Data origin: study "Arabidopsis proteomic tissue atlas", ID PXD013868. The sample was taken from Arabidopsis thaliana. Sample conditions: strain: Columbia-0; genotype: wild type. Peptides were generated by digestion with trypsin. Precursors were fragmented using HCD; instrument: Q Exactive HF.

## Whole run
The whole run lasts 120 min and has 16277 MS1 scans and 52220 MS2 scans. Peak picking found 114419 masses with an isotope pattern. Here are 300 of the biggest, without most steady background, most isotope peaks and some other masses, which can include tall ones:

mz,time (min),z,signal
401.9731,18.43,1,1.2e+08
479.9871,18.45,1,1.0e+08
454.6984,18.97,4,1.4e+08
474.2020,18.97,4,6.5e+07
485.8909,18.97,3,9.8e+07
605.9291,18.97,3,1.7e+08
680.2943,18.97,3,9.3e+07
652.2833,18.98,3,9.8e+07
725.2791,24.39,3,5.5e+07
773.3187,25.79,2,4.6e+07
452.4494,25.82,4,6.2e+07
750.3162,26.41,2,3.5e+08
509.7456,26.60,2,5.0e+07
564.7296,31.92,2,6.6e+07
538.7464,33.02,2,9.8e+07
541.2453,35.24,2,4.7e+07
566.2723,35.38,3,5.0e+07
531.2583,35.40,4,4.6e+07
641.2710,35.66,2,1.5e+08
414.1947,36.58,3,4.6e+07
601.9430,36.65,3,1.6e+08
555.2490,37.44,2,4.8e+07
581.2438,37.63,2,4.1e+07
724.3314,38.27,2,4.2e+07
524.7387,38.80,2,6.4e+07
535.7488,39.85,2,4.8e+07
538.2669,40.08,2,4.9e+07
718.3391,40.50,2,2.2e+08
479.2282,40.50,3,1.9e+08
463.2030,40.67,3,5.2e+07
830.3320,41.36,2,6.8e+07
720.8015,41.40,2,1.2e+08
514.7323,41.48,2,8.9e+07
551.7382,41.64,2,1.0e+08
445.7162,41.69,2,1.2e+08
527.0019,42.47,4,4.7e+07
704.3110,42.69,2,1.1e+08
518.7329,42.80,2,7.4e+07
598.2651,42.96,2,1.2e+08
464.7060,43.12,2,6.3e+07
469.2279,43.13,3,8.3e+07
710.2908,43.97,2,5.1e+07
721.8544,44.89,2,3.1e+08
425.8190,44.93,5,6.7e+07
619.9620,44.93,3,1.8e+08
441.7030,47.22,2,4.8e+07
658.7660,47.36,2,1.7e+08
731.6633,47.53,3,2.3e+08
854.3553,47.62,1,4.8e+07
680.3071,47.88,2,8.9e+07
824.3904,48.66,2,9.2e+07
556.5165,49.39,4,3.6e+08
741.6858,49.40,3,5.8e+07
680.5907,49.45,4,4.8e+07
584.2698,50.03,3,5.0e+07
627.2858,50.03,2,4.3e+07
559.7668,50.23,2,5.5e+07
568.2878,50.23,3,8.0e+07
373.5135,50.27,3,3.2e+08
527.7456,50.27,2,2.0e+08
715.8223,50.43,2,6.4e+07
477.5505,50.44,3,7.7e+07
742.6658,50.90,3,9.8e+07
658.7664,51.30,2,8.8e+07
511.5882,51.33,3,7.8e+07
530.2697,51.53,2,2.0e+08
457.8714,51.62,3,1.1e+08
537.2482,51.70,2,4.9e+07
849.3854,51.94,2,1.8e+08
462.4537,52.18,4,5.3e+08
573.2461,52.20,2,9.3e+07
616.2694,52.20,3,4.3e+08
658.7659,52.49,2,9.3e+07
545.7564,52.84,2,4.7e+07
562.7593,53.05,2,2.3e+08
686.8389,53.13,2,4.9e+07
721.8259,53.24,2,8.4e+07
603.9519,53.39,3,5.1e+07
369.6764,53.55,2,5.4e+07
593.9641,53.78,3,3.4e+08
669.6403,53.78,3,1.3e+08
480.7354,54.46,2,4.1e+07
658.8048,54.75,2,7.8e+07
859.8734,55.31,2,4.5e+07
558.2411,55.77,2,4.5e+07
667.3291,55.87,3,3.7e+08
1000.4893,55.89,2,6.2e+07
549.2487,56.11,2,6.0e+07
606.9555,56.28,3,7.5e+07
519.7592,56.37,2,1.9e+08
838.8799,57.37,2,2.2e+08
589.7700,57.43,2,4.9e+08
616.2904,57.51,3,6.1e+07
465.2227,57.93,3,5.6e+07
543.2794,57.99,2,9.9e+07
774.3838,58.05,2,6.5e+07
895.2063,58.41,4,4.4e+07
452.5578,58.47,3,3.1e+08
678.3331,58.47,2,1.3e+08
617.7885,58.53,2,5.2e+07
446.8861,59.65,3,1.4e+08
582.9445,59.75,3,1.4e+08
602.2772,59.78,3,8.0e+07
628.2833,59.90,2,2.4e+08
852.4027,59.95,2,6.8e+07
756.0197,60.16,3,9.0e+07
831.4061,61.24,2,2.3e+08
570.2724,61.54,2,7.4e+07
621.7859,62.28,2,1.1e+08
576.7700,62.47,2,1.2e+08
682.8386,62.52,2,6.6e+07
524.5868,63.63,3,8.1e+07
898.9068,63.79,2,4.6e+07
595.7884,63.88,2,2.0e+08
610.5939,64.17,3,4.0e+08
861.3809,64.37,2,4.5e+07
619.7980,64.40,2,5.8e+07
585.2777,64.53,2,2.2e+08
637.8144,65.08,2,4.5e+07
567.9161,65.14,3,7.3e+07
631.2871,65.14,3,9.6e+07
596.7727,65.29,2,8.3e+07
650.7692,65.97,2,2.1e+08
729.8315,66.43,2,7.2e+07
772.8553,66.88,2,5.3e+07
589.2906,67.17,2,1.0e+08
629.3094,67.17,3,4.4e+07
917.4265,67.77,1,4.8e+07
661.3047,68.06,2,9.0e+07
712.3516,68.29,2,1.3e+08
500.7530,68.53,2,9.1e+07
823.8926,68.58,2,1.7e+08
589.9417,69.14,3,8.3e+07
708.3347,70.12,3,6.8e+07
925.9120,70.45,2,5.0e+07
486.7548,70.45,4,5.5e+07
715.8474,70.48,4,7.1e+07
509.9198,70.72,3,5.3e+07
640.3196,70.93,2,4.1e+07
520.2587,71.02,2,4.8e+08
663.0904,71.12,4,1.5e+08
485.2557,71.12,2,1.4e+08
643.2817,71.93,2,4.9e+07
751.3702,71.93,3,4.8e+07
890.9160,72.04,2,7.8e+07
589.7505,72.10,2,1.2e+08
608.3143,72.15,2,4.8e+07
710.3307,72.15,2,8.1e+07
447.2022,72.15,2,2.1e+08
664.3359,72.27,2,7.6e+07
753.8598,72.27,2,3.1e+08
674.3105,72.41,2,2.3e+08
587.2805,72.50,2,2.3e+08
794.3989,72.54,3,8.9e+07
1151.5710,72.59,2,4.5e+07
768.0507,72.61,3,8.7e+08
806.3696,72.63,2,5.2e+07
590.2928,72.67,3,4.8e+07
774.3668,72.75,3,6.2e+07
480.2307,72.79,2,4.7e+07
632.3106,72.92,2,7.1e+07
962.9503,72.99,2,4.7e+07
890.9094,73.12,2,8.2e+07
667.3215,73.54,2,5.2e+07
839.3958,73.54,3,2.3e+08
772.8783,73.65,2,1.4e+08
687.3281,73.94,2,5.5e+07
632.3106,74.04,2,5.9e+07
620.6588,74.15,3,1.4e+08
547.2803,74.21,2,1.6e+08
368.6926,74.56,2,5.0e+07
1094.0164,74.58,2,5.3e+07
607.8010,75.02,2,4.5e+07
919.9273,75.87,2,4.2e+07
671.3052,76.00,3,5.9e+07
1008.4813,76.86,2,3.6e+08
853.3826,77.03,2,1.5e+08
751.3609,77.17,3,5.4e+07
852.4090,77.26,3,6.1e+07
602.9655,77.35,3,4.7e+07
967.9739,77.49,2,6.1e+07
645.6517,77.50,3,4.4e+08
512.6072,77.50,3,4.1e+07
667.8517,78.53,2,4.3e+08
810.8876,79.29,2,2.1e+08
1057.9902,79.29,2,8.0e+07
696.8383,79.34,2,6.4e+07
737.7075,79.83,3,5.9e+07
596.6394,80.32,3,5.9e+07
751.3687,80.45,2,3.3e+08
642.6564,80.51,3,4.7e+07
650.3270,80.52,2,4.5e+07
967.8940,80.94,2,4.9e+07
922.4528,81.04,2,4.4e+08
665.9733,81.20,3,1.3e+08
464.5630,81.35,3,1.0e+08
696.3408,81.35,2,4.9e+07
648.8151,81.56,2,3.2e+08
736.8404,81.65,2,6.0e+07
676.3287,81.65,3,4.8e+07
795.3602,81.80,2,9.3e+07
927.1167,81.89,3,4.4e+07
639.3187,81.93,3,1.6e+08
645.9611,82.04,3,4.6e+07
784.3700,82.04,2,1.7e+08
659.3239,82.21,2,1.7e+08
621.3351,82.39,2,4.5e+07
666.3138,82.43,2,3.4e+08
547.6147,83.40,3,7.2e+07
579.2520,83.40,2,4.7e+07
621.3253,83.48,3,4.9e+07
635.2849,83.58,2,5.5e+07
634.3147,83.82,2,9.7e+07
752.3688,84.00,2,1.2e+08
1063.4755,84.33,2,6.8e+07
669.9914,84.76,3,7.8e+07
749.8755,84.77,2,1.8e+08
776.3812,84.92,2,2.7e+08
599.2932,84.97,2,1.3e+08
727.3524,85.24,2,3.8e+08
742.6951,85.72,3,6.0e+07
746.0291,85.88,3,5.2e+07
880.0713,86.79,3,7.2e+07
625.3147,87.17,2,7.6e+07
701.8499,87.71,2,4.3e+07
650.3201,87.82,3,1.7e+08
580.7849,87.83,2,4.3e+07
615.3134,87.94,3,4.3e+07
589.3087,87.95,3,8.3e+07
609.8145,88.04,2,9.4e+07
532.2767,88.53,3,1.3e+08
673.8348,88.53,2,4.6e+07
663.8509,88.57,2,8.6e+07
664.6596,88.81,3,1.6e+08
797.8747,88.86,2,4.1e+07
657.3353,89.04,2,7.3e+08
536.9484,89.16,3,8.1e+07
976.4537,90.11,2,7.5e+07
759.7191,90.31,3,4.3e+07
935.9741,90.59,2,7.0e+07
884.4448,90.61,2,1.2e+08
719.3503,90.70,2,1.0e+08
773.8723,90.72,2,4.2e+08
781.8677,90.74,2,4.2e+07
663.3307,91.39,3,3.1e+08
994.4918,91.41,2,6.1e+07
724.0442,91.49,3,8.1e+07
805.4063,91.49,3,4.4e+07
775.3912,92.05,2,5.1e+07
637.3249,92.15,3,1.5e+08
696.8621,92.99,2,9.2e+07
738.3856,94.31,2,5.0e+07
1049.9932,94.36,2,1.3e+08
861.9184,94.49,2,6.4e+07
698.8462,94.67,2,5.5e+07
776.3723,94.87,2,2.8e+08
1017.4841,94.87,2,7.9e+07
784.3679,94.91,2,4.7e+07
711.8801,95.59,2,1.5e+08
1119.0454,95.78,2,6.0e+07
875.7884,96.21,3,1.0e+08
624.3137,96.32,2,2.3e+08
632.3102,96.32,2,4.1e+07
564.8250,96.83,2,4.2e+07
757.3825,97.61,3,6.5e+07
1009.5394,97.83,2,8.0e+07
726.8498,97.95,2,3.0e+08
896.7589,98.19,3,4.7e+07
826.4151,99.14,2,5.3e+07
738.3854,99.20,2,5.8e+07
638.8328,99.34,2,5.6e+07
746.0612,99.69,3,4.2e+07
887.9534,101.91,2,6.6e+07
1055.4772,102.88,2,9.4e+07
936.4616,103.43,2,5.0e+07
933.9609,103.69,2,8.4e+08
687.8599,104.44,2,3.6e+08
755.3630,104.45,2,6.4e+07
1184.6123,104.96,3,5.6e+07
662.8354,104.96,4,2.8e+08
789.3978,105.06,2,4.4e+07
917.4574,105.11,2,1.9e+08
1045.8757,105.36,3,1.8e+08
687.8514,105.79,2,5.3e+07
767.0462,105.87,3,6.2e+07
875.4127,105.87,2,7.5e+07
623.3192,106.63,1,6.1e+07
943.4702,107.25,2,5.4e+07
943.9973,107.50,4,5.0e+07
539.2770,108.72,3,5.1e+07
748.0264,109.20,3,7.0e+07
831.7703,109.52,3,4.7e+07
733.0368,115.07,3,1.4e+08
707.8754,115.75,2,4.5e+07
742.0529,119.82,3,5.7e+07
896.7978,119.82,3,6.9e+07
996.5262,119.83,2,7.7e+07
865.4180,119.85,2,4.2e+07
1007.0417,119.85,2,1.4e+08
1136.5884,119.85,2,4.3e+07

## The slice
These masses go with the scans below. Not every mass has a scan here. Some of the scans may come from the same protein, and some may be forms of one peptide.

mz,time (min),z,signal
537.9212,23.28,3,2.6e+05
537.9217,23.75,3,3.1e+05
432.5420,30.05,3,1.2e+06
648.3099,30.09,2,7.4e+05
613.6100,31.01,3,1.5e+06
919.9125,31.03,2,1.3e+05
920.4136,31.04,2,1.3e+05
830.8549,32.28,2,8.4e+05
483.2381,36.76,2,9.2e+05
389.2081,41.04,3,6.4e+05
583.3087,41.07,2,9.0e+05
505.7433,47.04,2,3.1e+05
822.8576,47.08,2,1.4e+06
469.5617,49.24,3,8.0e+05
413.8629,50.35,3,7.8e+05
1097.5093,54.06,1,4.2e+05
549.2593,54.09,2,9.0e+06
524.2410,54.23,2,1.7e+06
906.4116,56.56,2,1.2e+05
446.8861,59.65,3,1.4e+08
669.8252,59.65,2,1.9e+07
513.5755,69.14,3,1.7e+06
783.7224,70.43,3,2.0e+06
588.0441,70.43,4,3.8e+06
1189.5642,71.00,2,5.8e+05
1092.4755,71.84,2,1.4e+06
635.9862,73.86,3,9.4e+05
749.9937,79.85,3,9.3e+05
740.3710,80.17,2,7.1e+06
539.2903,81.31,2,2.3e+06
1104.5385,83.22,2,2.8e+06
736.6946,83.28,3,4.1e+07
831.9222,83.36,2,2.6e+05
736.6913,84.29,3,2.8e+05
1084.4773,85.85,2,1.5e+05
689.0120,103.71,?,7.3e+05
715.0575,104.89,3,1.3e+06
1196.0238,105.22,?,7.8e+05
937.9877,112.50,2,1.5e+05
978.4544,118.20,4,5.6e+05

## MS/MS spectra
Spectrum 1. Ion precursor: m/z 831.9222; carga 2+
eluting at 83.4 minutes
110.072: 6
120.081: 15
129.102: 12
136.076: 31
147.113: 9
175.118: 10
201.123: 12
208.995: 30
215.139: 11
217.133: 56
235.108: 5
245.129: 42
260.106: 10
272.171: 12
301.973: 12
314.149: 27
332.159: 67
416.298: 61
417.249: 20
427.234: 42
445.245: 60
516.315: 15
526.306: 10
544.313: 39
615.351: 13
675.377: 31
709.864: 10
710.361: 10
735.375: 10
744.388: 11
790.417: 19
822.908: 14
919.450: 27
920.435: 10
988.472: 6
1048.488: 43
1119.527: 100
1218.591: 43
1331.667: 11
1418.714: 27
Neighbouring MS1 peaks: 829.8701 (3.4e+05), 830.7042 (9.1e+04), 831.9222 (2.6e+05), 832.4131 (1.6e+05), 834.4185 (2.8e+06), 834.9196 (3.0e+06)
Best hit: PFSLVAEEDSGDLRK
Estimated probability: 0.99
Protein: 3'(2'),5'-bisphosphate nucleotidase 1 (SAL1, Q42546)
Peak labels: 1119.527 (y10), 332.159 (b3), 416.298 (y3), 445.245 (b4), 217.133 (a2), 1048.488 (y9), 1218.591 (y11), 245.129 (b2), 427.234 (b4-H2O), 544.313 (b5), 675.377 (y6), 919.450 (y8), 1418.714 (y13), 314.149 (b3-H2O), 417.249 (a4), 790.417 (y7), 120.081 (immonium F), 516.315 (a5), 822.908 (parent-H2O 2+), 615.351 (b6), 201.123 (int. SL), 129.102 (y1-H2O), 744.388 (b7), 1331.667 (y12), 526.306 (b5-H2O), 710.361 (y13 2+ 13C), 709.864 (y13 2+), 147.113 (y1), 988.472 (b9), 235.108 (int. FS)

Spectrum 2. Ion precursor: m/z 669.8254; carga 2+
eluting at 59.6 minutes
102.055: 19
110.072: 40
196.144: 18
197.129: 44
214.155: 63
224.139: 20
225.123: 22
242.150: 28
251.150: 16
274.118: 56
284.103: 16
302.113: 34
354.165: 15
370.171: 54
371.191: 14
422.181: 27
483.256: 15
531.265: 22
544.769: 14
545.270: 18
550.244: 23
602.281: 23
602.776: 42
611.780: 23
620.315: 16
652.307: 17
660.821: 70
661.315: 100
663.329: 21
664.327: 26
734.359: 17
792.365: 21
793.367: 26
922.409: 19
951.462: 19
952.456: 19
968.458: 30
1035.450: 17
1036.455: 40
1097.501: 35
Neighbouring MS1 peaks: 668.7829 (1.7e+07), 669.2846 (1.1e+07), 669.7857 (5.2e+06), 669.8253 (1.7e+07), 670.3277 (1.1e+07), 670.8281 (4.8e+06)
Best hit: QLESFNHLHDV
Estimated probability: 0.99
Protein: Cysteine proteinase inhibitor 1 (CYS1, Q945Q1)
Peak labels: 661.315 (parent-NH3 2+), 660.821 (parent-H2O 2+), 214.155 (a2), 370.171 (y3), 602.776 (b10-NH3 2+), 110.072 (immonium H), 1097.501 (y9), 968.458 (y8), 242.150 (b2), 602.281 (b10-H2O 2+), 225.123 (b2-NH3), 224.139 (b2-H2O), 952.456 (b8-NH3), 102.055 (immonium E), 951.462 (b8-H2O), 545.270 (b9-H2O 2+ 13C), 734.359 (y6), 620.315 (y5), 251.150 (int. HL), 483.256 (y4), 354.165 (b3-NH3), 371.191 (b3), 544.769 (b9-H2O 2+)
Probably mixed in: DWNEELQSC[Carbamidomethyl]R [z=2] - 302.113 (b2), 422.181 (y3), 550.244 (y4), 663.329 (y5), 792.365 (y6), 1035.450 (y8)

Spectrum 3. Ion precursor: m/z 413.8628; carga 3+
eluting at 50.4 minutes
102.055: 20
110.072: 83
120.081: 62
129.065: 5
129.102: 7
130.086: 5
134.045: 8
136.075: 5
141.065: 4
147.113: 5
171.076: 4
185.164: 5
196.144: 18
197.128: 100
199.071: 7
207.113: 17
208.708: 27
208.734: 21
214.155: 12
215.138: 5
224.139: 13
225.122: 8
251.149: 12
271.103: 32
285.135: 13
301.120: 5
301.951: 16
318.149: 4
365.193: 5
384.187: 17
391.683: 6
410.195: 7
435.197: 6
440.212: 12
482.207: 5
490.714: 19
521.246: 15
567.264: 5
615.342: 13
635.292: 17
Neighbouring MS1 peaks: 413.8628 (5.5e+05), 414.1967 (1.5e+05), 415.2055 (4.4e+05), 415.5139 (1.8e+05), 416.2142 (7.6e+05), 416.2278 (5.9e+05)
Against scan 2, the neutral mass is about 99.07 Da lighter. Moved by the same mass: scan 2's y3 to 271.103 (y2 here), y4 to 384.187 (y3 here), y5 to 521.246 (y4 here), y6 to 635.292 (y5 here).
Best hit: QLESFNHLHD
Estimated probability: 0.99
Protein: Cysteine proteinase inhibitor 1 (CYS1, Q945Q1)
Peak labels: 110.072 (immonium H), 120.081 (immonium F), 271.103 (y2), 102.055 (immonium E), 490.714 (y8-H2O 2+), 384.187 (y3), 635.292 (y5), 521.246 (y4), 224.139 (b2-H2O), 251.149 (int. HL), 214.155 (a2), 440.212 (b4-H2O), 134.045 (y1), 225.122 (b2-NH3), 435.197 (y7 2+), 391.683 (y6 2+), 365.193 (int. NHL), 318.149 (y5 2+)

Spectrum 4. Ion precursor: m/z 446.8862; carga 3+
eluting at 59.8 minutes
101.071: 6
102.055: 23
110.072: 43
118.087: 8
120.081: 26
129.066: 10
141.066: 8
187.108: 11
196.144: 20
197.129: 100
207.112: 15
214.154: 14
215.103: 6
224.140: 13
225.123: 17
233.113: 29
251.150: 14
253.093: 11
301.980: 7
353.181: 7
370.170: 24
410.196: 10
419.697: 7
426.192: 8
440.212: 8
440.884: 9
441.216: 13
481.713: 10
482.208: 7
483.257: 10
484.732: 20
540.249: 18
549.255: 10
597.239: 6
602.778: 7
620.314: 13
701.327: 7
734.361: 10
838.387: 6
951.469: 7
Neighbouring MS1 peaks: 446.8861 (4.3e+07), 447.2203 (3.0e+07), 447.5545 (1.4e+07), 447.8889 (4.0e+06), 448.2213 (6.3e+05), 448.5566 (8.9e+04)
The same neutral mass as scan 2, in a different charge state and at about the same time. Shared peaks include scan 2's y3, y4, y5 and y6.
Best hit: QLESFNHLHDV
Estimated probability: 0.99
Protein: Cysteine proteinase inhibitor 1 (CYS1, Q945Q1)
Peak labels: 110.072 (immonium H), 233.113 (y2), 120.081 (immonium F), 370.170 (y3), 102.055 (immonium E), 484.732 (y8 2+), 540.249 (y9-H2O 2+), 225.123 (b2-NH3), 214.154 (a2), 251.150 (int. HL), 441.216 (y7 2+), 224.140 (b2-H2O), 620.314 (y5), 253.093 (int. HD), 549.255 (y9 2+), 483.257 (y4), 734.361 (y6), 440.884 (parent-H2O 3+), 440.212 (b4-H2O), 118.087 (y1), 701.327 (b6-H2O), 602.778 (b10-NH3 2+), 353.181 (b3-H2O), 951.469 (b8-H2O), 419.697 (b7-H2O 2+), 838.387 (b7-H2O), 215.103 (y2-H2O), 101.071 (a1)

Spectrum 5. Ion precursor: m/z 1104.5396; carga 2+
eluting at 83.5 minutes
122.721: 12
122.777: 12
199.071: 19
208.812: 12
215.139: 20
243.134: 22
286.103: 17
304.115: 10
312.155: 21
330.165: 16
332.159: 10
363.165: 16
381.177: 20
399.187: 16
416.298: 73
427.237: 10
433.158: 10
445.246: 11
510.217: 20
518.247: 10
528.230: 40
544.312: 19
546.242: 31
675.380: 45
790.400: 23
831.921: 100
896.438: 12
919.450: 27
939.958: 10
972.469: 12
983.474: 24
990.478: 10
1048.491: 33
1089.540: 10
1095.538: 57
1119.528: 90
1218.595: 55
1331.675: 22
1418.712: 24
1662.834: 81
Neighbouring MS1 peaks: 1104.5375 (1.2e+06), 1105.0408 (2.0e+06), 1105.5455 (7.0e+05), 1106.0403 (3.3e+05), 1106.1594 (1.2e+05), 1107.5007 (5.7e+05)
Compared with scan 1, the neutral mass is about 545.23 Da heavier. Shared peaks include that scan's y6, y7, y8, y9, y10, y11, y12 and y13. Shifted by that mass: that scan's b4 to 990.478 (b9 here), b5 to 1089.540 (b10 here).
Best hit: ELSSEPFSLVAEEDSGDLRK
Estimated probability: 0.99
Protein: 3'(2'),5'-bisphosphate nucleotidase 1 (SAL1, Q42546)
Peak labels: 831.921 (y15 2+), 1119.528 (y10), 1662.834 (y15), 416.298 (y3), 1095.538 (parent-H2O 2+), 1218.595 (y11), 675.380 (y6), 528.230 (b5-H2O), 1048.491 (y9), 546.242 (b5), 919.450 (y8), 1418.712 (y13), 983.474 (y18 2+), 790.400 (y7), 1331.675 (y12), 243.134 (b2), 312.155 (b3-H2O), 215.139 (a2), 544.312 (int. PFSLV), 286.103 (int. SSE-H2O), 399.187 (b4-H2O), 330.165 (b3), 896.438 (y16 2+), 972.469 (b9-H2O), 445.246 (int. PFSL), 518.247 (a5), 304.115 (int. SSE), 1089.540 (b10), 939.958 (y17 2+), 332.159 (int. PFS), 990.478 (b9)

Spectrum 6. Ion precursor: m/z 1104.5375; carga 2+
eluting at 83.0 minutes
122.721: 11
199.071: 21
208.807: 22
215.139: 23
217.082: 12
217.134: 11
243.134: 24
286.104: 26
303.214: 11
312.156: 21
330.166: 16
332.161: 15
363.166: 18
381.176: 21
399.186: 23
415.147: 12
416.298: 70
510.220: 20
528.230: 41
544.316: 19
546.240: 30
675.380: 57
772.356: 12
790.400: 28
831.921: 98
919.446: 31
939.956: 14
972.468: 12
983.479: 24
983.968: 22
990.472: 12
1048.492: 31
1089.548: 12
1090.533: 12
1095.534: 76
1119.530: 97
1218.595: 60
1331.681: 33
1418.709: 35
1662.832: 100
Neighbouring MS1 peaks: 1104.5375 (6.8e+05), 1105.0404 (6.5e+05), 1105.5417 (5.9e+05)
Same precursor as scan 5. Shared peaks include that scan's y10, y11, y12, y13, y15, y15 2+, y17 2+ and y18 2+.
Best hit: ELSSEPFSLVAEEDSGDLRK
Estimated probability: 0.99
Protein: 3'(2'),5'-bisphosphate nucleotidase 1 (SAL1, Q42546)
Peak labels: 1662.832 (y15), 831.921 (y15 2+), 1119.530 (y10), 1095.534 (parent-H2O 2+), 416.298 (y3), 1218.595 (y11), 675.380 (y6), 528.230 (b5-H2O), 1418.709 (y13), 1331.681 (y12), 919.446 (y8), 1048.492 (y9), 546.240 (b5), 790.400 (y7), 243.134 (b2), 983.479 (y18 2+), 399.186 (b4-H2O), 215.139 (a2), 199.071 (int. SE-H2O), 312.156 (b3-H2O), 544.316 (int. PFSLV), 330.166 (b3), 332.161 (int. PFS), 939.956 (y17 2+), 990.472 (b9), 1089.548 (b10), 217.082 (int. SE), 972.468 (b9-H2O), 772.356 (b7-H2O), 303.214 (y2)

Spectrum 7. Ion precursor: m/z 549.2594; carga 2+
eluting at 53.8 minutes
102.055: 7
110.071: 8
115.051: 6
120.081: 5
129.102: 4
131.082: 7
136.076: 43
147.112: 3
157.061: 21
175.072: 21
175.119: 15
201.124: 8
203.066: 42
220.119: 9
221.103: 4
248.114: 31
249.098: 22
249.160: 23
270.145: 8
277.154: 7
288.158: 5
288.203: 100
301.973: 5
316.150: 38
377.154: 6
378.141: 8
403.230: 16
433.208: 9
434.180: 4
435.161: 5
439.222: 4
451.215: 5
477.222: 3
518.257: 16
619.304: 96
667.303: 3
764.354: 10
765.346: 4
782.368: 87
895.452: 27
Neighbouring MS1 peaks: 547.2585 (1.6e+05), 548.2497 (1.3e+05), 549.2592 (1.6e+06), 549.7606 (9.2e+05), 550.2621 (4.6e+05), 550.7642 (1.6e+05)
Best hit: SDLYTDDIR
Estimated probability: 0.99
Protein: Protein MOR1 (MOR1, Q94FN2)
Peak labels: 288.203 (y2), 619.304 (y5), 782.368 (y6), 136.076 (immonium Y), 203.066 (b2), 316.150 (b3), 895.452 (y7), 249.160 (int. LY-CO), 175.072 (a2), 518.257 (y4), 403.230 (y3), 175.119 (y1), 764.354 (y6-H2O), 277.154 (int. LY), 288.158 (a3), 439.222 (y7-H2O 2+), 765.346 (y6-NH3)

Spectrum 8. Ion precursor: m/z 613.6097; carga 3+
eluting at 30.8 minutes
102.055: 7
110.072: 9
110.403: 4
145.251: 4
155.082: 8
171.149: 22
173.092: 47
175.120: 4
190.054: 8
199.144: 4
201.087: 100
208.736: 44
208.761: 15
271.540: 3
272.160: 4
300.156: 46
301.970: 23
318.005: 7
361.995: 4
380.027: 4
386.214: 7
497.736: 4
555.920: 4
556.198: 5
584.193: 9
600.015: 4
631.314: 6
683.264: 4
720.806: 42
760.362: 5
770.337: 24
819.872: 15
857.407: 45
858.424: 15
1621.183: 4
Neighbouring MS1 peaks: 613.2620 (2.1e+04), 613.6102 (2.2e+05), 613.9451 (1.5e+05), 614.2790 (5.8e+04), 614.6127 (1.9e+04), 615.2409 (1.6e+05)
Best hit: AEVVSEDDHPESGTPNR
Estimated probability: 0.99
Protein: Probable E3 ubiquitin-protein ligase LUL2 (LUL2, Q9LFH6)
Peak labels: 201.087 (b2), 173.092 (a2), 300.156 (b3), 857.407 (y8), 720.806 (y13 2+), 770.337 (y14 2+), 171.149 (int. VV-CO), 819.872 (y15 2+), 110.072 (immonium H), 386.214 (y3), 102.055 (immonium E), 631.314 (y6), 760.362 (y7), 175.120 (y1), 497.736 (y9 2+), 272.160 (a3), 199.144 (int. VV)

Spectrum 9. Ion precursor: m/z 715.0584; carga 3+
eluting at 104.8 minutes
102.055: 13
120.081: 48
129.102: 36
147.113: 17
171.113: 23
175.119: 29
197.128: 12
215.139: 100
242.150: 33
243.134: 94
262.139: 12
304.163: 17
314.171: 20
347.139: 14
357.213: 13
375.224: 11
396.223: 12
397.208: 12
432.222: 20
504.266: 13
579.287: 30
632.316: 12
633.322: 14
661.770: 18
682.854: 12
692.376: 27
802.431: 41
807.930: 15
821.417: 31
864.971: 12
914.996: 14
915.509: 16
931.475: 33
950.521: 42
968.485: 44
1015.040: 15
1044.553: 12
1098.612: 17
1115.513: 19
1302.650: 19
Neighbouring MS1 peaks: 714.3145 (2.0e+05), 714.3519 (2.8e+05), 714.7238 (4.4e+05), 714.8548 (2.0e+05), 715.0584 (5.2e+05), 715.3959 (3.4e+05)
Best hit: LEATLALKEEIEGLQELDK isolated at M+1
Estimated probability: 0.99
Protein: Protein MOR1 (MOR1, Q94FN2)
Peak labels: 215.139 (a2), 243.134 (b2), 950.521 (y17 2+), 802.431 (y7), 129.102 (y1-H2O), 242.150 (int. LQ), 931.475 (y8), 171.113 (int. GL), 314.171 (b3), 1302.650 (y11), 1098.612 (b10), 147.113 (y1), 807.930 (y14 2+), 1015.040 (y18 2+), 914.996 (y16 2+), 633.322 (y5 13C), 102.055 (immonium E), 504.266 (y4), 357.213 (y3-H2O), 1044.553 (y9), 632.316 (y5), 397.208 (b4-H2O), 262.139 (y2), 375.224 (y3)

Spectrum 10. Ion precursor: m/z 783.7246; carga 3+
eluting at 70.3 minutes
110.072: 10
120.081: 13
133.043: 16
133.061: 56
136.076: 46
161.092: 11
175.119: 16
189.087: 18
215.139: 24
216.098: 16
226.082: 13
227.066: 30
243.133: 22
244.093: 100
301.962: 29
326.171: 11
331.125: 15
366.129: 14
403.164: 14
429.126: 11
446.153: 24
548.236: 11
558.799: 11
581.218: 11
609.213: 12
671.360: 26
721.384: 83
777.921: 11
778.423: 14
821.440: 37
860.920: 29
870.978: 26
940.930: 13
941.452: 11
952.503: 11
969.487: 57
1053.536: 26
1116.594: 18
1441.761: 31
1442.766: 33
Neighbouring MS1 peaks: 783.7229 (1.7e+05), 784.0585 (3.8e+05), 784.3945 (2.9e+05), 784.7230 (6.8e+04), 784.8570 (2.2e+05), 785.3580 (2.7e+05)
Best hit: DQSDYVSIPVEGPYKPVHYR
Estimated probability: 0.99
Protein: Adenosylhomocysteinase 2 (SAHH2, Q9LK36)
Peak labels: 244.093 (b2), 721.384 (y12 2+), 136.076 (immonium Y), 821.440 (y14 2+), 1442.766 (y12 13C), 1441.761 (y12), 227.066 (b2-NH3), 1053.536 (y18 2+), 671.360 (y5), 870.978 (y15 2+), 446.153 (b4), 1116.594 (y9), 216.098 (a2), 175.119 (y1), 331.125 (b3), 366.129 (int. SDY), 778.423 (y13 2+ 13C), 226.082 (b2-H2O), 609.213 (b5), 952.503 (y16 2+), 777.921 (y13 2+), 326.171 (int. PVE), 558.799 (y9 2+), 429.126 (b4-NH3), 581.218 (a5), 110.072 (immonium H)

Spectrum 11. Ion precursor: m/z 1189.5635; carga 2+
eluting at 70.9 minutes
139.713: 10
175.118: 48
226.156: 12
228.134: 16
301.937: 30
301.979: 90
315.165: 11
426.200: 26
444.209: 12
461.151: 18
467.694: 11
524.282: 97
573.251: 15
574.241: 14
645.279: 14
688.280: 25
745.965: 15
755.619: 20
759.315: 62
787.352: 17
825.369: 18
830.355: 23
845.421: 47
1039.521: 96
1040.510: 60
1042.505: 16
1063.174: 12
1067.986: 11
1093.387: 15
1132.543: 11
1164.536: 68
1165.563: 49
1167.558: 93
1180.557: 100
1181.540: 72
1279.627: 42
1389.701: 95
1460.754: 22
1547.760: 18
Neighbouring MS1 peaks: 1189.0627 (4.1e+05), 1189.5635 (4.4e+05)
Best hit: not identified

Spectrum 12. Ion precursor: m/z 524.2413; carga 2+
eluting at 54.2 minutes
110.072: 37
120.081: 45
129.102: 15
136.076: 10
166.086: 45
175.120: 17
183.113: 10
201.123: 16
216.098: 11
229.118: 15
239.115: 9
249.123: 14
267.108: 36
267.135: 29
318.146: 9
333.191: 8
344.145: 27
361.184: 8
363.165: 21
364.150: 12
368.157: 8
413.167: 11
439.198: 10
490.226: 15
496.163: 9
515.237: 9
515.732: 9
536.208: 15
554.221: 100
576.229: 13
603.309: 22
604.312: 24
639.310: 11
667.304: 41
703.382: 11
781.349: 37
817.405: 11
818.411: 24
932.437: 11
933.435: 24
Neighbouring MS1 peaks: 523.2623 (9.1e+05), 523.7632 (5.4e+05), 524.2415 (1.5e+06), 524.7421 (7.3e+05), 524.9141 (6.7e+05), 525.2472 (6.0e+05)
Best hit: HETADINTF
Estimated probability: 0.99
Protein: Glutamine synthetase cytosolic isozyme 1-1 (GLN1-1, Q56WN1) (or a close relative)
Peak labels: 554.221 (b5), 166.086 (y1), 120.081 (immonium F), 667.304 (b6), 110.072 (immonium H), 781.349 (b7), 267.108 (b2), 267.135 (y2), 363.165 (y3-H2O), 201.123 (int. DI-CO), 229.118 (int. DI), 536.208 (b5-H2O), 249.123 (y2-H2O), 364.150 (y3-NH3), 639.310 (a6), 216.098 (int. NT), 439.198 (b4), 239.115 (a2), 515.732 (parent-NH3 2+), 515.237 (parent-H2O 2+), 368.157 (b3)

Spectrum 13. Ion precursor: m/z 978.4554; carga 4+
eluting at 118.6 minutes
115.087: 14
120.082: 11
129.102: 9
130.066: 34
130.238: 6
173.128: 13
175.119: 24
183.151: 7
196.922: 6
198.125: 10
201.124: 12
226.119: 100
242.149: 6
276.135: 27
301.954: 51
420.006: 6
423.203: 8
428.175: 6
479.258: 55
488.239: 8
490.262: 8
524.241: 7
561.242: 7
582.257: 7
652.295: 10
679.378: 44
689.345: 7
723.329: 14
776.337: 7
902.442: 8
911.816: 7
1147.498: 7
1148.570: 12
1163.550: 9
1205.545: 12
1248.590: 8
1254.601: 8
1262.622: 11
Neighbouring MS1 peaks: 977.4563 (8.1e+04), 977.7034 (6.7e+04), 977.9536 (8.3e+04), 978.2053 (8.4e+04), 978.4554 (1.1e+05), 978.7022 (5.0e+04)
Best hit: none found

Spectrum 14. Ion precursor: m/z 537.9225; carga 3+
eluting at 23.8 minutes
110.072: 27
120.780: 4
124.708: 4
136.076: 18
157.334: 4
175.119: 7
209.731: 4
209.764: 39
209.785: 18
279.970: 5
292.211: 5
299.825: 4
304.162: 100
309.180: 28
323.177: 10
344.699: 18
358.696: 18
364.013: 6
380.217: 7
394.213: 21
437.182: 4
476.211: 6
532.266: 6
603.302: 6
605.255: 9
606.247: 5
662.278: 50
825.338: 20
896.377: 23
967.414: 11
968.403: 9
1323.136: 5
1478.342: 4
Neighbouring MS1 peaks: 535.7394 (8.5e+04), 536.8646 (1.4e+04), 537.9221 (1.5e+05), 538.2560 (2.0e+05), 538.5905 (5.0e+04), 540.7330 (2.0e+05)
Best hit: HKEHIAAYGEGN[Deamidated]ER
Estimated probability: 0.99
Protein: Glutamine synthetase cytosolic isozyme 1-1 (GLN1-1, Q56WN1) (or a close relative)
Peak labels: 304.162 (y2), 662.278 (y6), 110.072 (immonium H), 896.377 (y8), 394.213 (b7 2+), 825.338 (y7), 136.076 (immonium Y), 358.696 (b6 2+), 967.414 (y9), 323.177 (b5 2+), 605.255 (y5), 175.119 (y1), 476.211 (y4), 532.266 (b4)

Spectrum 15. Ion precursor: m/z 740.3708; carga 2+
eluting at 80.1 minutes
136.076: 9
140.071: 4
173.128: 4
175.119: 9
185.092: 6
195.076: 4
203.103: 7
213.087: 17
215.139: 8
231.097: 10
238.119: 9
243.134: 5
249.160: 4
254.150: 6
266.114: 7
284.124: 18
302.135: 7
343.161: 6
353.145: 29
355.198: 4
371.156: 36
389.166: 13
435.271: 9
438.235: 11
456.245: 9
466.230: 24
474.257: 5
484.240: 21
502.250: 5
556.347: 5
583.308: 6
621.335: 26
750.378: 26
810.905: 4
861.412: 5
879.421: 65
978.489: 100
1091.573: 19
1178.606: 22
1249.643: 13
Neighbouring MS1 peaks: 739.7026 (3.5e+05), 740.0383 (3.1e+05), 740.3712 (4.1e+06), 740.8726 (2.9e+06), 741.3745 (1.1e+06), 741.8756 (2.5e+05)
Best hit: ETASIVEEGEFLR
Estimated probability: 0.99
Protein: Uncharacterized protein (C24_LOCUS17372, A0A5S9XQL1)
Peak labels: 978.489 (y8), 879.421 (y7), 371.156 (b4-H2O), 621.335 (y5), 750.378 (y6), 1178.606 (y10), 484.240 (b5-H2O), 1091.573 (y9), 284.124 (b3-H2O), 213.087 (b2-H2O), 1249.643 (y11), 389.166 (b4), 231.097 (b2), 435.271 (y3), 175.119 (y1), 302.135 (b3), 203.103 (a2), 583.308 (b6-H2O), 474.257 (a5), 502.250 (b5), 861.412 (y7-H2O)

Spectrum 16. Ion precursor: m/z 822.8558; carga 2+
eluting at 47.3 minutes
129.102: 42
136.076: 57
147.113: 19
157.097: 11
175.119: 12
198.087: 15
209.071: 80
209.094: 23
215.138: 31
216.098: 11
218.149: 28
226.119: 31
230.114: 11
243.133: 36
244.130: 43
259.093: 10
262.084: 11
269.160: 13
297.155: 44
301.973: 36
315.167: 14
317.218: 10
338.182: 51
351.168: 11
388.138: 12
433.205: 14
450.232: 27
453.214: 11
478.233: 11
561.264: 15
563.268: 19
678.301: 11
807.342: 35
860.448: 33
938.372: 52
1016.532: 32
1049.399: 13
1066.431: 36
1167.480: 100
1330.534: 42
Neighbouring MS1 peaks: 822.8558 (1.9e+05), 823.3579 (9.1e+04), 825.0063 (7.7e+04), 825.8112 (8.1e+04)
Best hit: VGSAYTQMEDTDEAK
Estimated probability: 0.99
Protein: Chromatin structure-remodeling complex protein SYD (SYD, F4IHS2)
Peak labels: 1167.480 (y10), 136.076 (immonium Y), 938.372 (y8), 297.155 (b4-H2O), 244.130 (b3), 1330.534 (y11), 129.102 (a2), 1066.431 (y9), 807.342 (y7), 226.119 (b3-H2O), 218.149 (y2), 450.232 (a5), 147.113 (y1), 563.268 (y5), 198.087 (int. GSA-H2O), 561.264 (b6-H2O), 315.167 (b4), 1049.399 (y9-NH3), 478.233 (b5), 157.097 (b2), 216.098 (int. GSA), 230.114 (int. TQ), 678.301 (y6)

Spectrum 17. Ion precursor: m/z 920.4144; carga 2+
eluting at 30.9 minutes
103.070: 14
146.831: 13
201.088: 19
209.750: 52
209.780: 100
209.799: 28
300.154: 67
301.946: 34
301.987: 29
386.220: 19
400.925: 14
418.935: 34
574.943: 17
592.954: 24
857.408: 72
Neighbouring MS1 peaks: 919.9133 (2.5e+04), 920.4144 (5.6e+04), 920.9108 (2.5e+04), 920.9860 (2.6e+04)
Best hit: AEVVSEDDHPESGTPNR isolated at M+1
Estimated probability: 0.85
Protein: Probable E3 ubiquitin-protein ligase LUL2 (LUL2, Q9LFH6)
Peak labels: 857.408 (y8), 300.154 (b3), 201.088 (b2), 386.220 (y3)

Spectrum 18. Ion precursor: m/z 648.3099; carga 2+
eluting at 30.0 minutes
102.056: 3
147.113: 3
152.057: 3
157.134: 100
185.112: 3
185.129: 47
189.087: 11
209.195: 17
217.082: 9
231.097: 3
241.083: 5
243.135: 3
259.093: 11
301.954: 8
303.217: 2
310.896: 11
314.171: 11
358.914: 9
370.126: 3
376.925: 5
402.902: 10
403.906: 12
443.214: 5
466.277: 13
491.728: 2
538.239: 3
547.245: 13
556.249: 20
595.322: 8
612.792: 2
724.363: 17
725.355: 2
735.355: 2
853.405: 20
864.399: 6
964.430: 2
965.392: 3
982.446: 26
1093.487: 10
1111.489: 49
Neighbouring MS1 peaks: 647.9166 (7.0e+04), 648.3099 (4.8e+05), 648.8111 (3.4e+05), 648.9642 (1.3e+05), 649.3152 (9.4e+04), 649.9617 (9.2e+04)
Best hit: AIEEEEEYRK
Estimated probability: 0.99
Protein: tRNase Z TRZ2, chloroplastic (TRZ2, Q8L633)
Peak labels: 157.134 (a2), 1111.489 (y8), 185.129 (b2), 982.446 (y7), 853.405 (y6), 556.249 (y8 2+), 724.363 (y5), 547.245 (y8-H2O 2+), 466.277 (y3), 259.093 (int. EE), 314.171 (b3), 1093.487 (y8-H2O), 595.322 (y4), 443.214 (b4), 241.083 (int. EE-H2O), 147.113 (y1), 231.097 (int. EE-CO), 102.056 (immonium E), 243.135 (int. IE), 491.728 (y7 2+), 612.792 (y9 2+), 303.217 (y2), 964.430 (y7-H2O)

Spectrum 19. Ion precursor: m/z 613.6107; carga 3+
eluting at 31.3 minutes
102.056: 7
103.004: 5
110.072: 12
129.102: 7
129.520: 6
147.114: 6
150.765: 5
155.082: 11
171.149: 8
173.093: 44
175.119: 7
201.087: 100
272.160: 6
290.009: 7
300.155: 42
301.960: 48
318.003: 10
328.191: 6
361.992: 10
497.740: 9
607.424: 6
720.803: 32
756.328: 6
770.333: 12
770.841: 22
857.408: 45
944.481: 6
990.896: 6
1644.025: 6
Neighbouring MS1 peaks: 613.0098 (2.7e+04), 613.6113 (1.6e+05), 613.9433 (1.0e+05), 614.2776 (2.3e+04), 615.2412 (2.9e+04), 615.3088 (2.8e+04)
The same precursor as scan 8. Recurring here: scan 8's b2, b3, y1, y8, y9 2+, y13 2+ and y14 2+.
Best hit: AEVVSEDDHPESGTPNR
Estimated probability: 0.90
Protein: Probable E3 ubiquitin-protein ligase LUL2 (LUL2, Q9LFH6)
Peak labels: 201.087 (b2), 857.408 (y8), 173.093 (a2), 300.155 (b3), 720.803 (y13 2+), 110.072 (immonium H), 770.333 (y14 2+), 497.740 (y9 2+), 175.119 (y1), 102.056 (immonium E), 272.160 (a3)

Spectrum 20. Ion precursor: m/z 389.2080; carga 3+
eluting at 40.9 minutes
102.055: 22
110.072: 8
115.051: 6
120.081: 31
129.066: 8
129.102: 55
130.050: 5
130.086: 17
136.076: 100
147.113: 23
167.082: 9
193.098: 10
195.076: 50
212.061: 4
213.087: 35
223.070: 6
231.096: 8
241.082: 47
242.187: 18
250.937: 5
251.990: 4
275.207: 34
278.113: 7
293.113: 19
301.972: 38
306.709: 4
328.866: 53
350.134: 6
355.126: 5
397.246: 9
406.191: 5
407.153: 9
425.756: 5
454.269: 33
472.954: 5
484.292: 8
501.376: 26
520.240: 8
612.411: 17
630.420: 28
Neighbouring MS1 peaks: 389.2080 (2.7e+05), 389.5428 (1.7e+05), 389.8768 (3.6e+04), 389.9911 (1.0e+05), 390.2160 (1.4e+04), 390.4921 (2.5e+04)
Best hit: EEGGYEIIKK
Estimated probability: 0.99
Protein: Glutamine synthetase cytosolic isozyme 1-1 (GLN1-1, Q56WN1) (or a close relative)
Peak labels: 136.076 (immonium Y), 129.102 (y1-H2O), 241.082 (b2-H2O), 275.207 (y2), 454.269 (y8 2+), 630.420 (y5), 501.376 (y4), 147.113 (y1), 102.055 (a1), 293.113 (int. YE), 242.187 (int. IK), 130.086 (y1-NH3), 612.411 (y5-H2O), 397.246 (y6 2+), 231.096 (a2), 278.113 (int. GGY), 115.051 (int. GG), 350.134 (int. GYE), 355.126 (b4-H2O), 425.756 (y7 2+), 306.709 (y5-H2O 2+)

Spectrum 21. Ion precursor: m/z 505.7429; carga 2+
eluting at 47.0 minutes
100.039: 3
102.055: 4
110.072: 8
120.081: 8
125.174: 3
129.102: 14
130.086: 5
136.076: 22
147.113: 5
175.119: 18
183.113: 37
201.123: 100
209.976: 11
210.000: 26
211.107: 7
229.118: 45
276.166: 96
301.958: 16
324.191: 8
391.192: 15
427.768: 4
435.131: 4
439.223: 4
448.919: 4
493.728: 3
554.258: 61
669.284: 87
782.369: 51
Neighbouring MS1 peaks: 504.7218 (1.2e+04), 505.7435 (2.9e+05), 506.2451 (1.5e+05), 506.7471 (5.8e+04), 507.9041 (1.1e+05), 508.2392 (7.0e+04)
Best hit: EVLDYDTR
Estimated probability: 0.99
Protein: Calcineurin-binding protein 1 (CABIN1, F4JV59)
Peak labels: 201.123 (a2), 276.166 (y2), 669.284 (y5), 554.258 (y4), 782.369 (y6), 229.118 (b2), 136.076 (immonium Y), 175.119 (y1), 391.192 (y3), 324.191 (b3-H2O), 211.107 (b2-H2O), 102.055 (a1), 439.223 (b4-H2O)

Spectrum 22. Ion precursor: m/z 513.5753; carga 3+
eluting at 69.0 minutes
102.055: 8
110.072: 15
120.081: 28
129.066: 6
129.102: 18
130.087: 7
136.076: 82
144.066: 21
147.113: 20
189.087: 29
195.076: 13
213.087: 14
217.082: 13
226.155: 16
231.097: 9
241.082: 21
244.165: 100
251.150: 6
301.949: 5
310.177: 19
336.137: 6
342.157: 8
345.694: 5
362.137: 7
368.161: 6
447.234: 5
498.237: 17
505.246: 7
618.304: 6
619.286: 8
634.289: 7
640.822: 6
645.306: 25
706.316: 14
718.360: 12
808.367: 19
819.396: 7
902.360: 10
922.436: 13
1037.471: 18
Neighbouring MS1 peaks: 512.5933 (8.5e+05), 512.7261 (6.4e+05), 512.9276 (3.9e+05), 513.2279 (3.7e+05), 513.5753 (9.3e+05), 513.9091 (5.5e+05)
Best hit: EEDGFRGELFDPK
Estimated probability: 0.90
Protein: Chromatin structure-remodeling complex protein SYD (SYD, F4IHS2)
Peak labels: 244.165 (y2), 120.081 (immonium F), 241.082 (b2-H2O), 147.113 (y1), 310.177 (y5 2+), 129.102 (y1-H2O), 226.155 (y2-H2O), 902.360 (b8-H2O), 231.097 (a2), 102.055 (a1), 130.087 (y1-NH3), 640.822 (y11 2+)
Probably mixed in: YGFHLVLSGDHYK [z=3] - 368.161 (b3), 447.234 (y3), 618.304 (b5), 619.286 (y5), 706.316 (y6), 819.396 (y7)

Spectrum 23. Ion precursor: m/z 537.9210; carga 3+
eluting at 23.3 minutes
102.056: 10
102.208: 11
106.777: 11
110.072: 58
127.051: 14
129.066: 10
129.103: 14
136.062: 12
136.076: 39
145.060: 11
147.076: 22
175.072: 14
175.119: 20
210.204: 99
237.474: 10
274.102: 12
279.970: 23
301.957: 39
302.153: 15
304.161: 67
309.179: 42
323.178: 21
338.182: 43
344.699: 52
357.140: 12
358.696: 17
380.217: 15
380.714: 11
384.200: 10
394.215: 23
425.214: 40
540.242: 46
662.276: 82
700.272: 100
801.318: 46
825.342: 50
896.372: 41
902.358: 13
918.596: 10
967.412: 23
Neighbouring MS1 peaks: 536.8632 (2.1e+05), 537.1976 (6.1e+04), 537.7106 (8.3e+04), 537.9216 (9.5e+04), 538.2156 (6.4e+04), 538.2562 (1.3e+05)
The same precursor as scan 14. Shared peaks include that scan's b6 2+, b7 2+, y1, y2, y6, y7, y8 and y9.
Best hit: HKEHIAAYGEGN[Deamidated]ER
Estimated probability: 0.90
Protein: Glutamine synthetase cytosolic isozyme 1-1 (GLN1-1, Q56WN1) (or a close relative)
Peak labels: 662.276 (y6), 304.161 (y2), 110.072 (immonium H), 825.342 (y7), 896.372 (y8), 136.076 (immonium Y), 394.215 (b7 2+), 967.412 (y9), 323.178 (b5 2+), 175.119 (y1), 358.696 (b6 2+), 102.056 (immonium E)

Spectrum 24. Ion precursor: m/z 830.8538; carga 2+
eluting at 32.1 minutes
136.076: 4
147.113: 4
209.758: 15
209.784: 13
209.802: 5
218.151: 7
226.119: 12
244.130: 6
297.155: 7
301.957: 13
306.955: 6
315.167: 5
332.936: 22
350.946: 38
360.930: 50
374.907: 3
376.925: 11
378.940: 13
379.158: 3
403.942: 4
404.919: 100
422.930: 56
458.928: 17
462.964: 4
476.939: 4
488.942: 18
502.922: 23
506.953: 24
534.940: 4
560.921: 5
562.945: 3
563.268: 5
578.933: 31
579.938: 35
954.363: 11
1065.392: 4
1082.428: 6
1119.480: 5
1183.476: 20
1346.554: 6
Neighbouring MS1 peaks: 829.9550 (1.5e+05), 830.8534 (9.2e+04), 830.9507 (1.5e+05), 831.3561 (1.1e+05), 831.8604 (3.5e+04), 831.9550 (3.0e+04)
Compared with scan 16, the neutral mass is about 16.00 Da heavier. Recurring here: that scan's b3, b4, y1, y2 and y5. Moved by the same mass: scan 16's y8 to 954.363, y9 to 1082.428, y10 to 1183.476, y11 to 1346.554.
Best hit: VGSAYTQM[Oxidation]EDTDEAK
Estimated probability: 0.99
Protein: Chromatin structure-remodeling complex protein SYD (SYD, F4IHS2)
Peak labels: 1183.476 (y10), 226.119 (b3-H2O), 954.363 (y8), 218.151 (y2), 297.155 (b4-H2O), 1346.554 (y11), 244.130 (b3), 1082.428 (y9), 563.268 (y5), 315.167 (b4), 1119.480 (y10-CH4SO), 136.076 (immonium Y), 147.113 (y1), 1065.392 (y9-NH3)

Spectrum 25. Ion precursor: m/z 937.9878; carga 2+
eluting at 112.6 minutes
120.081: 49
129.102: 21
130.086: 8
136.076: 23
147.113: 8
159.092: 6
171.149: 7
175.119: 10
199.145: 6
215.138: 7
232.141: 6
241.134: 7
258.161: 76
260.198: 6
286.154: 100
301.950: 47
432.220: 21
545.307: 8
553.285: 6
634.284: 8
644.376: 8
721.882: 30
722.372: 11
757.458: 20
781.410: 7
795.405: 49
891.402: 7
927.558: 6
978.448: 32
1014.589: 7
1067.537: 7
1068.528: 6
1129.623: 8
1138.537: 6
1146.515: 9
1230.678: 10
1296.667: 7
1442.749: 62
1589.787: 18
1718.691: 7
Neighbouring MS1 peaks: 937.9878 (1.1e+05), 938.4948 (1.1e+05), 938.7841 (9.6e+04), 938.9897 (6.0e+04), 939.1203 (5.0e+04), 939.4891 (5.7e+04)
Best hit: WVFPDTN[Deamidated]SGIIVLAEGR
Estimated probability: 0.99
Protein: Adenosylhomocysteinase 2 (SAHH2, Q9LK36)
Peak labels: 286.154 (b2), 258.161 (a2), 1442.749 (y14), 795.405 (y15 2+), 120.081 (immonium F), 721.882 (y14 2+), 432.220 (y4), 757.458 (y7), 1589.787 (y15), 175.119 (y1), 1230.678 (y12), 545.307 (y5), 1129.623 (y11), 644.376 (y6), 1014.589 (y10), 232.141 (y2), 927.558 (y9), 159.092 (immonium W)

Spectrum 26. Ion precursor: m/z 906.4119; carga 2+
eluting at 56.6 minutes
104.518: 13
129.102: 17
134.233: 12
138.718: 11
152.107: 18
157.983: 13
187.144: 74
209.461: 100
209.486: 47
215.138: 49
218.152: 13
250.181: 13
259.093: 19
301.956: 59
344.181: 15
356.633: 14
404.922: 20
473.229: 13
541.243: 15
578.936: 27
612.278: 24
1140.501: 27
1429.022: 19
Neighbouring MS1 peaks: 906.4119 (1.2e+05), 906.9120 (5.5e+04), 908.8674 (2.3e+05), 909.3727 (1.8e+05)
Best hit: TLEEAQDGNLEAC[Carbamidomethyl]YAK
Estimated probability: 0.90
Protein: Calcineurin-binding protein 1 (CABIN1, F4JV59)
Peak labels: 187.144 (a2), 215.138 (b2), 1140.501 (y10), 612.278 (y5), 129.102 (y1-H2O), 541.243 (y4), 344.181 (b3), 218.152 (y2), 473.229 (b4)

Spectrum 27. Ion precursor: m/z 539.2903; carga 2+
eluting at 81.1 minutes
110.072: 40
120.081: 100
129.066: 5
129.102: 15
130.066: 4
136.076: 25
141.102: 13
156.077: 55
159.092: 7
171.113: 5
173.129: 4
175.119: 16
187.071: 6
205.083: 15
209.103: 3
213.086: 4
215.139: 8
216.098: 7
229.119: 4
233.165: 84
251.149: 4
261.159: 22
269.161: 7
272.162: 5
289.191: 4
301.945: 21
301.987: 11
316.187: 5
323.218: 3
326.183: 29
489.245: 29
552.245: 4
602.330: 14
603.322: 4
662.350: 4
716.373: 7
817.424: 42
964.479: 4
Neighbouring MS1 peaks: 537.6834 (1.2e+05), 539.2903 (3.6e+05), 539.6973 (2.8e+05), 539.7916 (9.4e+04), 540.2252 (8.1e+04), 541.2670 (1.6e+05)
Best hit: IFTNLYGLH
Estimated probability: 0.99
Protein: NADH dehydrogenase [ubiquinone] flavoprotein 1, mitochondrial (At5g08530, Q9FNN5)
Peak labels: 120.081 (immonium F), 233.165 (a2), 156.077 (y1), 817.424 (y7), 110.072 (immonium H), 326.183 (y3), 489.245 (y4), 136.076 (immonium Y), 261.159 (b2), 602.330 (y5), 716.373 (y6), 216.098 (int. TN), 269.161 (y2), 171.113 (int. GL), 964.479 (y8), 251.149 (y2-H2O)

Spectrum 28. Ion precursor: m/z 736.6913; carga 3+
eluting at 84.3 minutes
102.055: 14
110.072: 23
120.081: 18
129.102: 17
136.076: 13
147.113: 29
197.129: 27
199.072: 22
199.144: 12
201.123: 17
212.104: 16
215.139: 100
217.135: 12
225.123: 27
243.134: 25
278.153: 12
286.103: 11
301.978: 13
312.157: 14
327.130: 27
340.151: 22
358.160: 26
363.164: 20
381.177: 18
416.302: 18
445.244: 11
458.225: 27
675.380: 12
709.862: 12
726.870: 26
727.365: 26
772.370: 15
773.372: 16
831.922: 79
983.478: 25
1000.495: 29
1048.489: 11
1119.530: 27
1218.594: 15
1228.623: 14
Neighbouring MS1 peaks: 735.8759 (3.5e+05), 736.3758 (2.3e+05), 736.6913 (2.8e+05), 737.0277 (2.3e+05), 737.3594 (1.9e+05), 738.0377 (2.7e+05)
The same neutral mass as scan 6, at another charge. Recurring here: scan 6's b2, y3, y6, y9, y10, y11, y15 2+ and y18 2+.
Best hit: ELSSEPFSLVAEEDSGDLRK
Estimated probability: 0.90
Protein: 3'(2'),5'-bisphosphate nucleotidase 1 (SAL1, Q42546)
Peak labels: 215.139 (a2), 831.922 (y15 2+), 147.113 (y1), 1119.530 (y10), 225.123 (b2-H2O), 243.134 (b2), 983.478 (y18 2+), 416.302 (y3), 120.081 (immonium F), 129.102 (y1-H2O), 201.123 (int. LS), 773.372 (y7-NH3), 1218.594 (y11), 102.055 (a1), 312.157 (b3-H2O), 709.862 (y13 2+), 675.380 (y6), 1048.489 (y9), 445.244 (int. PFSL)

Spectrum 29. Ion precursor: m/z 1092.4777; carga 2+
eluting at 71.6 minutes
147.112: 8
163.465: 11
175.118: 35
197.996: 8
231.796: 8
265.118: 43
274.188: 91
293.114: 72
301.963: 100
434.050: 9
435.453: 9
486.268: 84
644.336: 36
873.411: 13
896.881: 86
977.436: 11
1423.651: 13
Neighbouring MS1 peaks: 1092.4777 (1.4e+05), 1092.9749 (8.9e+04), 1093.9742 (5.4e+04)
Best hit: EYVPLC[Carbamidomethyl]M[Oxidation]EC[Carbamidomethyl]LNDGTPDVR
Estimated probability: 0.90
Protein: Protein MOR1 (MOR1, Q94FN2)
Peak labels: 274.188 (y2), 896.881 (y15 2+), 486.268 (y4), 293.114 (b2), 265.118 (a2), 644.336 (y6), 175.118 (y1), 873.411 (y8)

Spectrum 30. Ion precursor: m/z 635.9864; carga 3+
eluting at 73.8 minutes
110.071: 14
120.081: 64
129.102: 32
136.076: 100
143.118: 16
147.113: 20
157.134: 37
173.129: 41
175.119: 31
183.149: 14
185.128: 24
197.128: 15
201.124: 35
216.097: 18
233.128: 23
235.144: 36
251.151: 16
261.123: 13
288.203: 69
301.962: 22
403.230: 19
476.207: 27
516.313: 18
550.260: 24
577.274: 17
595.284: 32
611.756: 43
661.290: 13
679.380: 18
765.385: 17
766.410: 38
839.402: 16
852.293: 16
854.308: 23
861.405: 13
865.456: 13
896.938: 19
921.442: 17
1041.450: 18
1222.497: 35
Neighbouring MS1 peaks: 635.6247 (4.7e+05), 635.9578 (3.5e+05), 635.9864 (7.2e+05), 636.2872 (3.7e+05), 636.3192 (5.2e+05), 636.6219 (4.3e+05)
Best hit: IANM[Oxidation]LHETDVSYLDLR
Estimated probability: 0.99
Protein: Sister chromatid cohesion protein SCC2 (SCC2, A5HEI1)
Peak labels: 136.076 (immonium Y), 288.203 (y2), 766.410 (y6), 157.134 (a2), 175.119 (y1), 185.128 (b2), 896.938 (y15 2+), 403.230 (y3), 679.380 (y5), 516.313 (y4), 110.071 (immonium H), 861.405 (y14 2+)

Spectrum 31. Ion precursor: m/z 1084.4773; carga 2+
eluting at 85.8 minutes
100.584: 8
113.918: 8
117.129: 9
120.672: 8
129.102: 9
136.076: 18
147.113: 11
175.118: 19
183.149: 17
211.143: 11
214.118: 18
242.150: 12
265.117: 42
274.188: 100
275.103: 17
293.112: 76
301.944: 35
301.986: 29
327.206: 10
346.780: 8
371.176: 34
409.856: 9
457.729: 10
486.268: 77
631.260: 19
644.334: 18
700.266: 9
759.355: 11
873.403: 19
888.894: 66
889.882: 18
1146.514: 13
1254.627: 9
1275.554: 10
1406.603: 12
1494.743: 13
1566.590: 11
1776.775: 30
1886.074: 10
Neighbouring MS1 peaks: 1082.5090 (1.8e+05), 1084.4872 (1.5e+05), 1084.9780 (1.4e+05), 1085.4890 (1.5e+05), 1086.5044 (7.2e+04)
Relative to scan 29, this peptide measures about 16.00 Da lighter. Shared peaks include scan 29's b2, y1, y2, y4, y6 and y8. Moved by the same mass, divided by the ion's charge: scan 29's y15 2+ to 888.894.
Best hit: EYVPLC[Carbamidomethyl]MEC[Carbamidomethyl]LNDGTPDVR
Estimated probability: 0.99
Protein: Protein MOR1 (MOR1, Q94FN2)
Peak labels: 274.188 (y2), 486.268 (y4), 293.112 (b2), 888.894 (y15 2+), 265.117 (a2), 371.176 (int. PLC[Carbamidomethyl]), 1776.775 (y15), 631.260 (int. PLC[Carbamidomethyl]ME), 873.403 (y8), 175.118 (y1), 136.076 (immonium Y), 644.334 (y6), 275.103 (b2-H2O), 183.149 (int. PL-CO), 1146.514 (y10), 1406.603 (y12), 211.143 (int. PL), 759.355 (y7), 1275.554 (y11)

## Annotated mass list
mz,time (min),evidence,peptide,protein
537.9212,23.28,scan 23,HKEHIAAYGEGN[Deamidated]ER,GLN1-1 (or a close relative)
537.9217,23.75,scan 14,HKEHIAAYGEGN[Deamidated]ER,GLN1-1 (or a close relative)
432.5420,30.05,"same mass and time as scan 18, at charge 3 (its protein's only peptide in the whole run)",AIEEEEEYRK,TRZ2 (rests on one peptide)
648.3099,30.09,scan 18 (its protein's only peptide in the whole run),AIEEEEEYRK,TRZ2 (rests on one peptide)
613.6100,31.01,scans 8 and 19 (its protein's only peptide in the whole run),AEVVSEDDHPESGTPNR,LUL2 (rests on one peptide)
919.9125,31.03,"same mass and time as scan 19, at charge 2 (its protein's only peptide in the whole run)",AEVVSEDDHPESGTPNR,LUL2 (rests on one peptide)
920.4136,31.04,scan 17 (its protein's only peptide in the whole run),AEVVSEDDHPESGTPNR isolated at M+1,LUL2 (rests on one peptide)
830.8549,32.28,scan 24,VGSAYTQM[Oxidation]EDTDEAK,SYD
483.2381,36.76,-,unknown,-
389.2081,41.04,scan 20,EEGGYEIIKK,GLN1-1 (or a close relative)
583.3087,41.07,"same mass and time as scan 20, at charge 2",EEGGYEIIKK,GLN1-1 (or a close relative)
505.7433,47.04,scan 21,EVLDYDTR,CABIN1
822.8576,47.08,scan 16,VGSAYTQMEDTDEAK,SYD
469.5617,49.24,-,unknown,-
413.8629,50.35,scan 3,QLESFNHLHD,CYS1
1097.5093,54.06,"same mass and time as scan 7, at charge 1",SDLYTDDIR,MOR1
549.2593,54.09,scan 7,SDLYTDDIR,MOR1
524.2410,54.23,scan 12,HETADINTF,GLN1-1 (or a close relative)
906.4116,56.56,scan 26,TLEEAQDGNLEAC[Carbamidomethyl]YAK,CABIN1
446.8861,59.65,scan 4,QLESFNHLHDV,CYS1
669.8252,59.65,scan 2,QLESFNHLHDV,CYS1
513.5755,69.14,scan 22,EEDGFRGELFDPK,SYD
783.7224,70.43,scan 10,DQSDYVSIPVEGPYKPVHYR,SAHH2
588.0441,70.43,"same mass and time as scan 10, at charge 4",DQSDYVSIPVEGPYKPVHYR,SAHH2
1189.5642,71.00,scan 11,unknown,-
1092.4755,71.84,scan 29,EYVPLC[Carbamidomethyl]M[Oxidation]EC[Carbamidomethyl]LNDGTPDVR,MOR1
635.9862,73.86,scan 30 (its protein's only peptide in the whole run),IANM[Oxidation]LHETDVSYLDLR,SCC2 (rests on one peptide)
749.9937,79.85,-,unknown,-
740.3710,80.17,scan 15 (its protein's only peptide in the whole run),ETASIVEEGEFLR,Uncharacterized protein (A0A5S9XQL1) (rests on one peptide)
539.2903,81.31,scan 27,IFTNLYGLH,At5g08530
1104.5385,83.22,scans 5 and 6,ELSSEPFSLVAEEDSGDLRK,SAL1
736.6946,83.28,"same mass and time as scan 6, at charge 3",ELSSEPFSLVAEEDSGDLRK,SAL1
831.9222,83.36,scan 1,PFSLVAEEDSGDLRK,SAL1
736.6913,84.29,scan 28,ELSSEPFSLVAEEDSGDLRK,SAL1
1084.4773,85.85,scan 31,EYVPLC[Carbamidomethyl]MEC[Carbamidomethyl]LNDGTPDVR,MOR1
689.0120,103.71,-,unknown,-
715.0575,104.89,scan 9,LEATLALKEEIEGLQELDK isolated at M+1,MOR1
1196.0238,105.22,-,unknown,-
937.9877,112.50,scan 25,WVFPDTN[Deamidated]SGIIVLAEGR,SAHH2
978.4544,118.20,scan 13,unknown,-

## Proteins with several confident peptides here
- Scans 1, 5, 6 and 28: 2 peptides of 3'(2'),5'-bisphosphate nucleotidase 1 (SAL1, Q42546). These scans cover residues 60-79 of its 353 residues.
- Scans 2, 3 and 4: 2 peptides of Cysteine proteinase inhibitor 1 (CYS1, Q945Q1). These scans cover residues 91-101 of its 101 residues.
- Scans 7, 9, 29 and 31: 3 peptides of Protein MOR1 (MOR1, Q94FN2). These scans cover residues 446-463, 620-638 and 1879-1887 of its 1978 residues.
- Scans 10 and 25: 2 peptides of Adenosylhomocysteinase 2 (SAHH2, Q9LK36). These scans cover residues 378-394 and 465-484 of its 485 residues.
- Scans 12, 14, 20 and 23: 3 peptides of Glutamine synthetase cytosolic isozyme 1-1 (GLN1-1, Q56WN1). These scans cover residues 259-268, 277-290 and 296-304 of its 356 residues. Each could also come from a close relative.
- Scans 16, 22 and 24: 2 peptides of Chromatin structure-remodeling complex protein SYD (SYD, F4IHS2). These scans cover residues 318-330 and 2267-2281 of its 3574 residues.
- Scans 21 and 26: 2 peptides of Calcineurin-binding protein 1 (CABIN1, F4JV59). These scans cover residues 532-539 and 1353-1368 of its 1863 residues.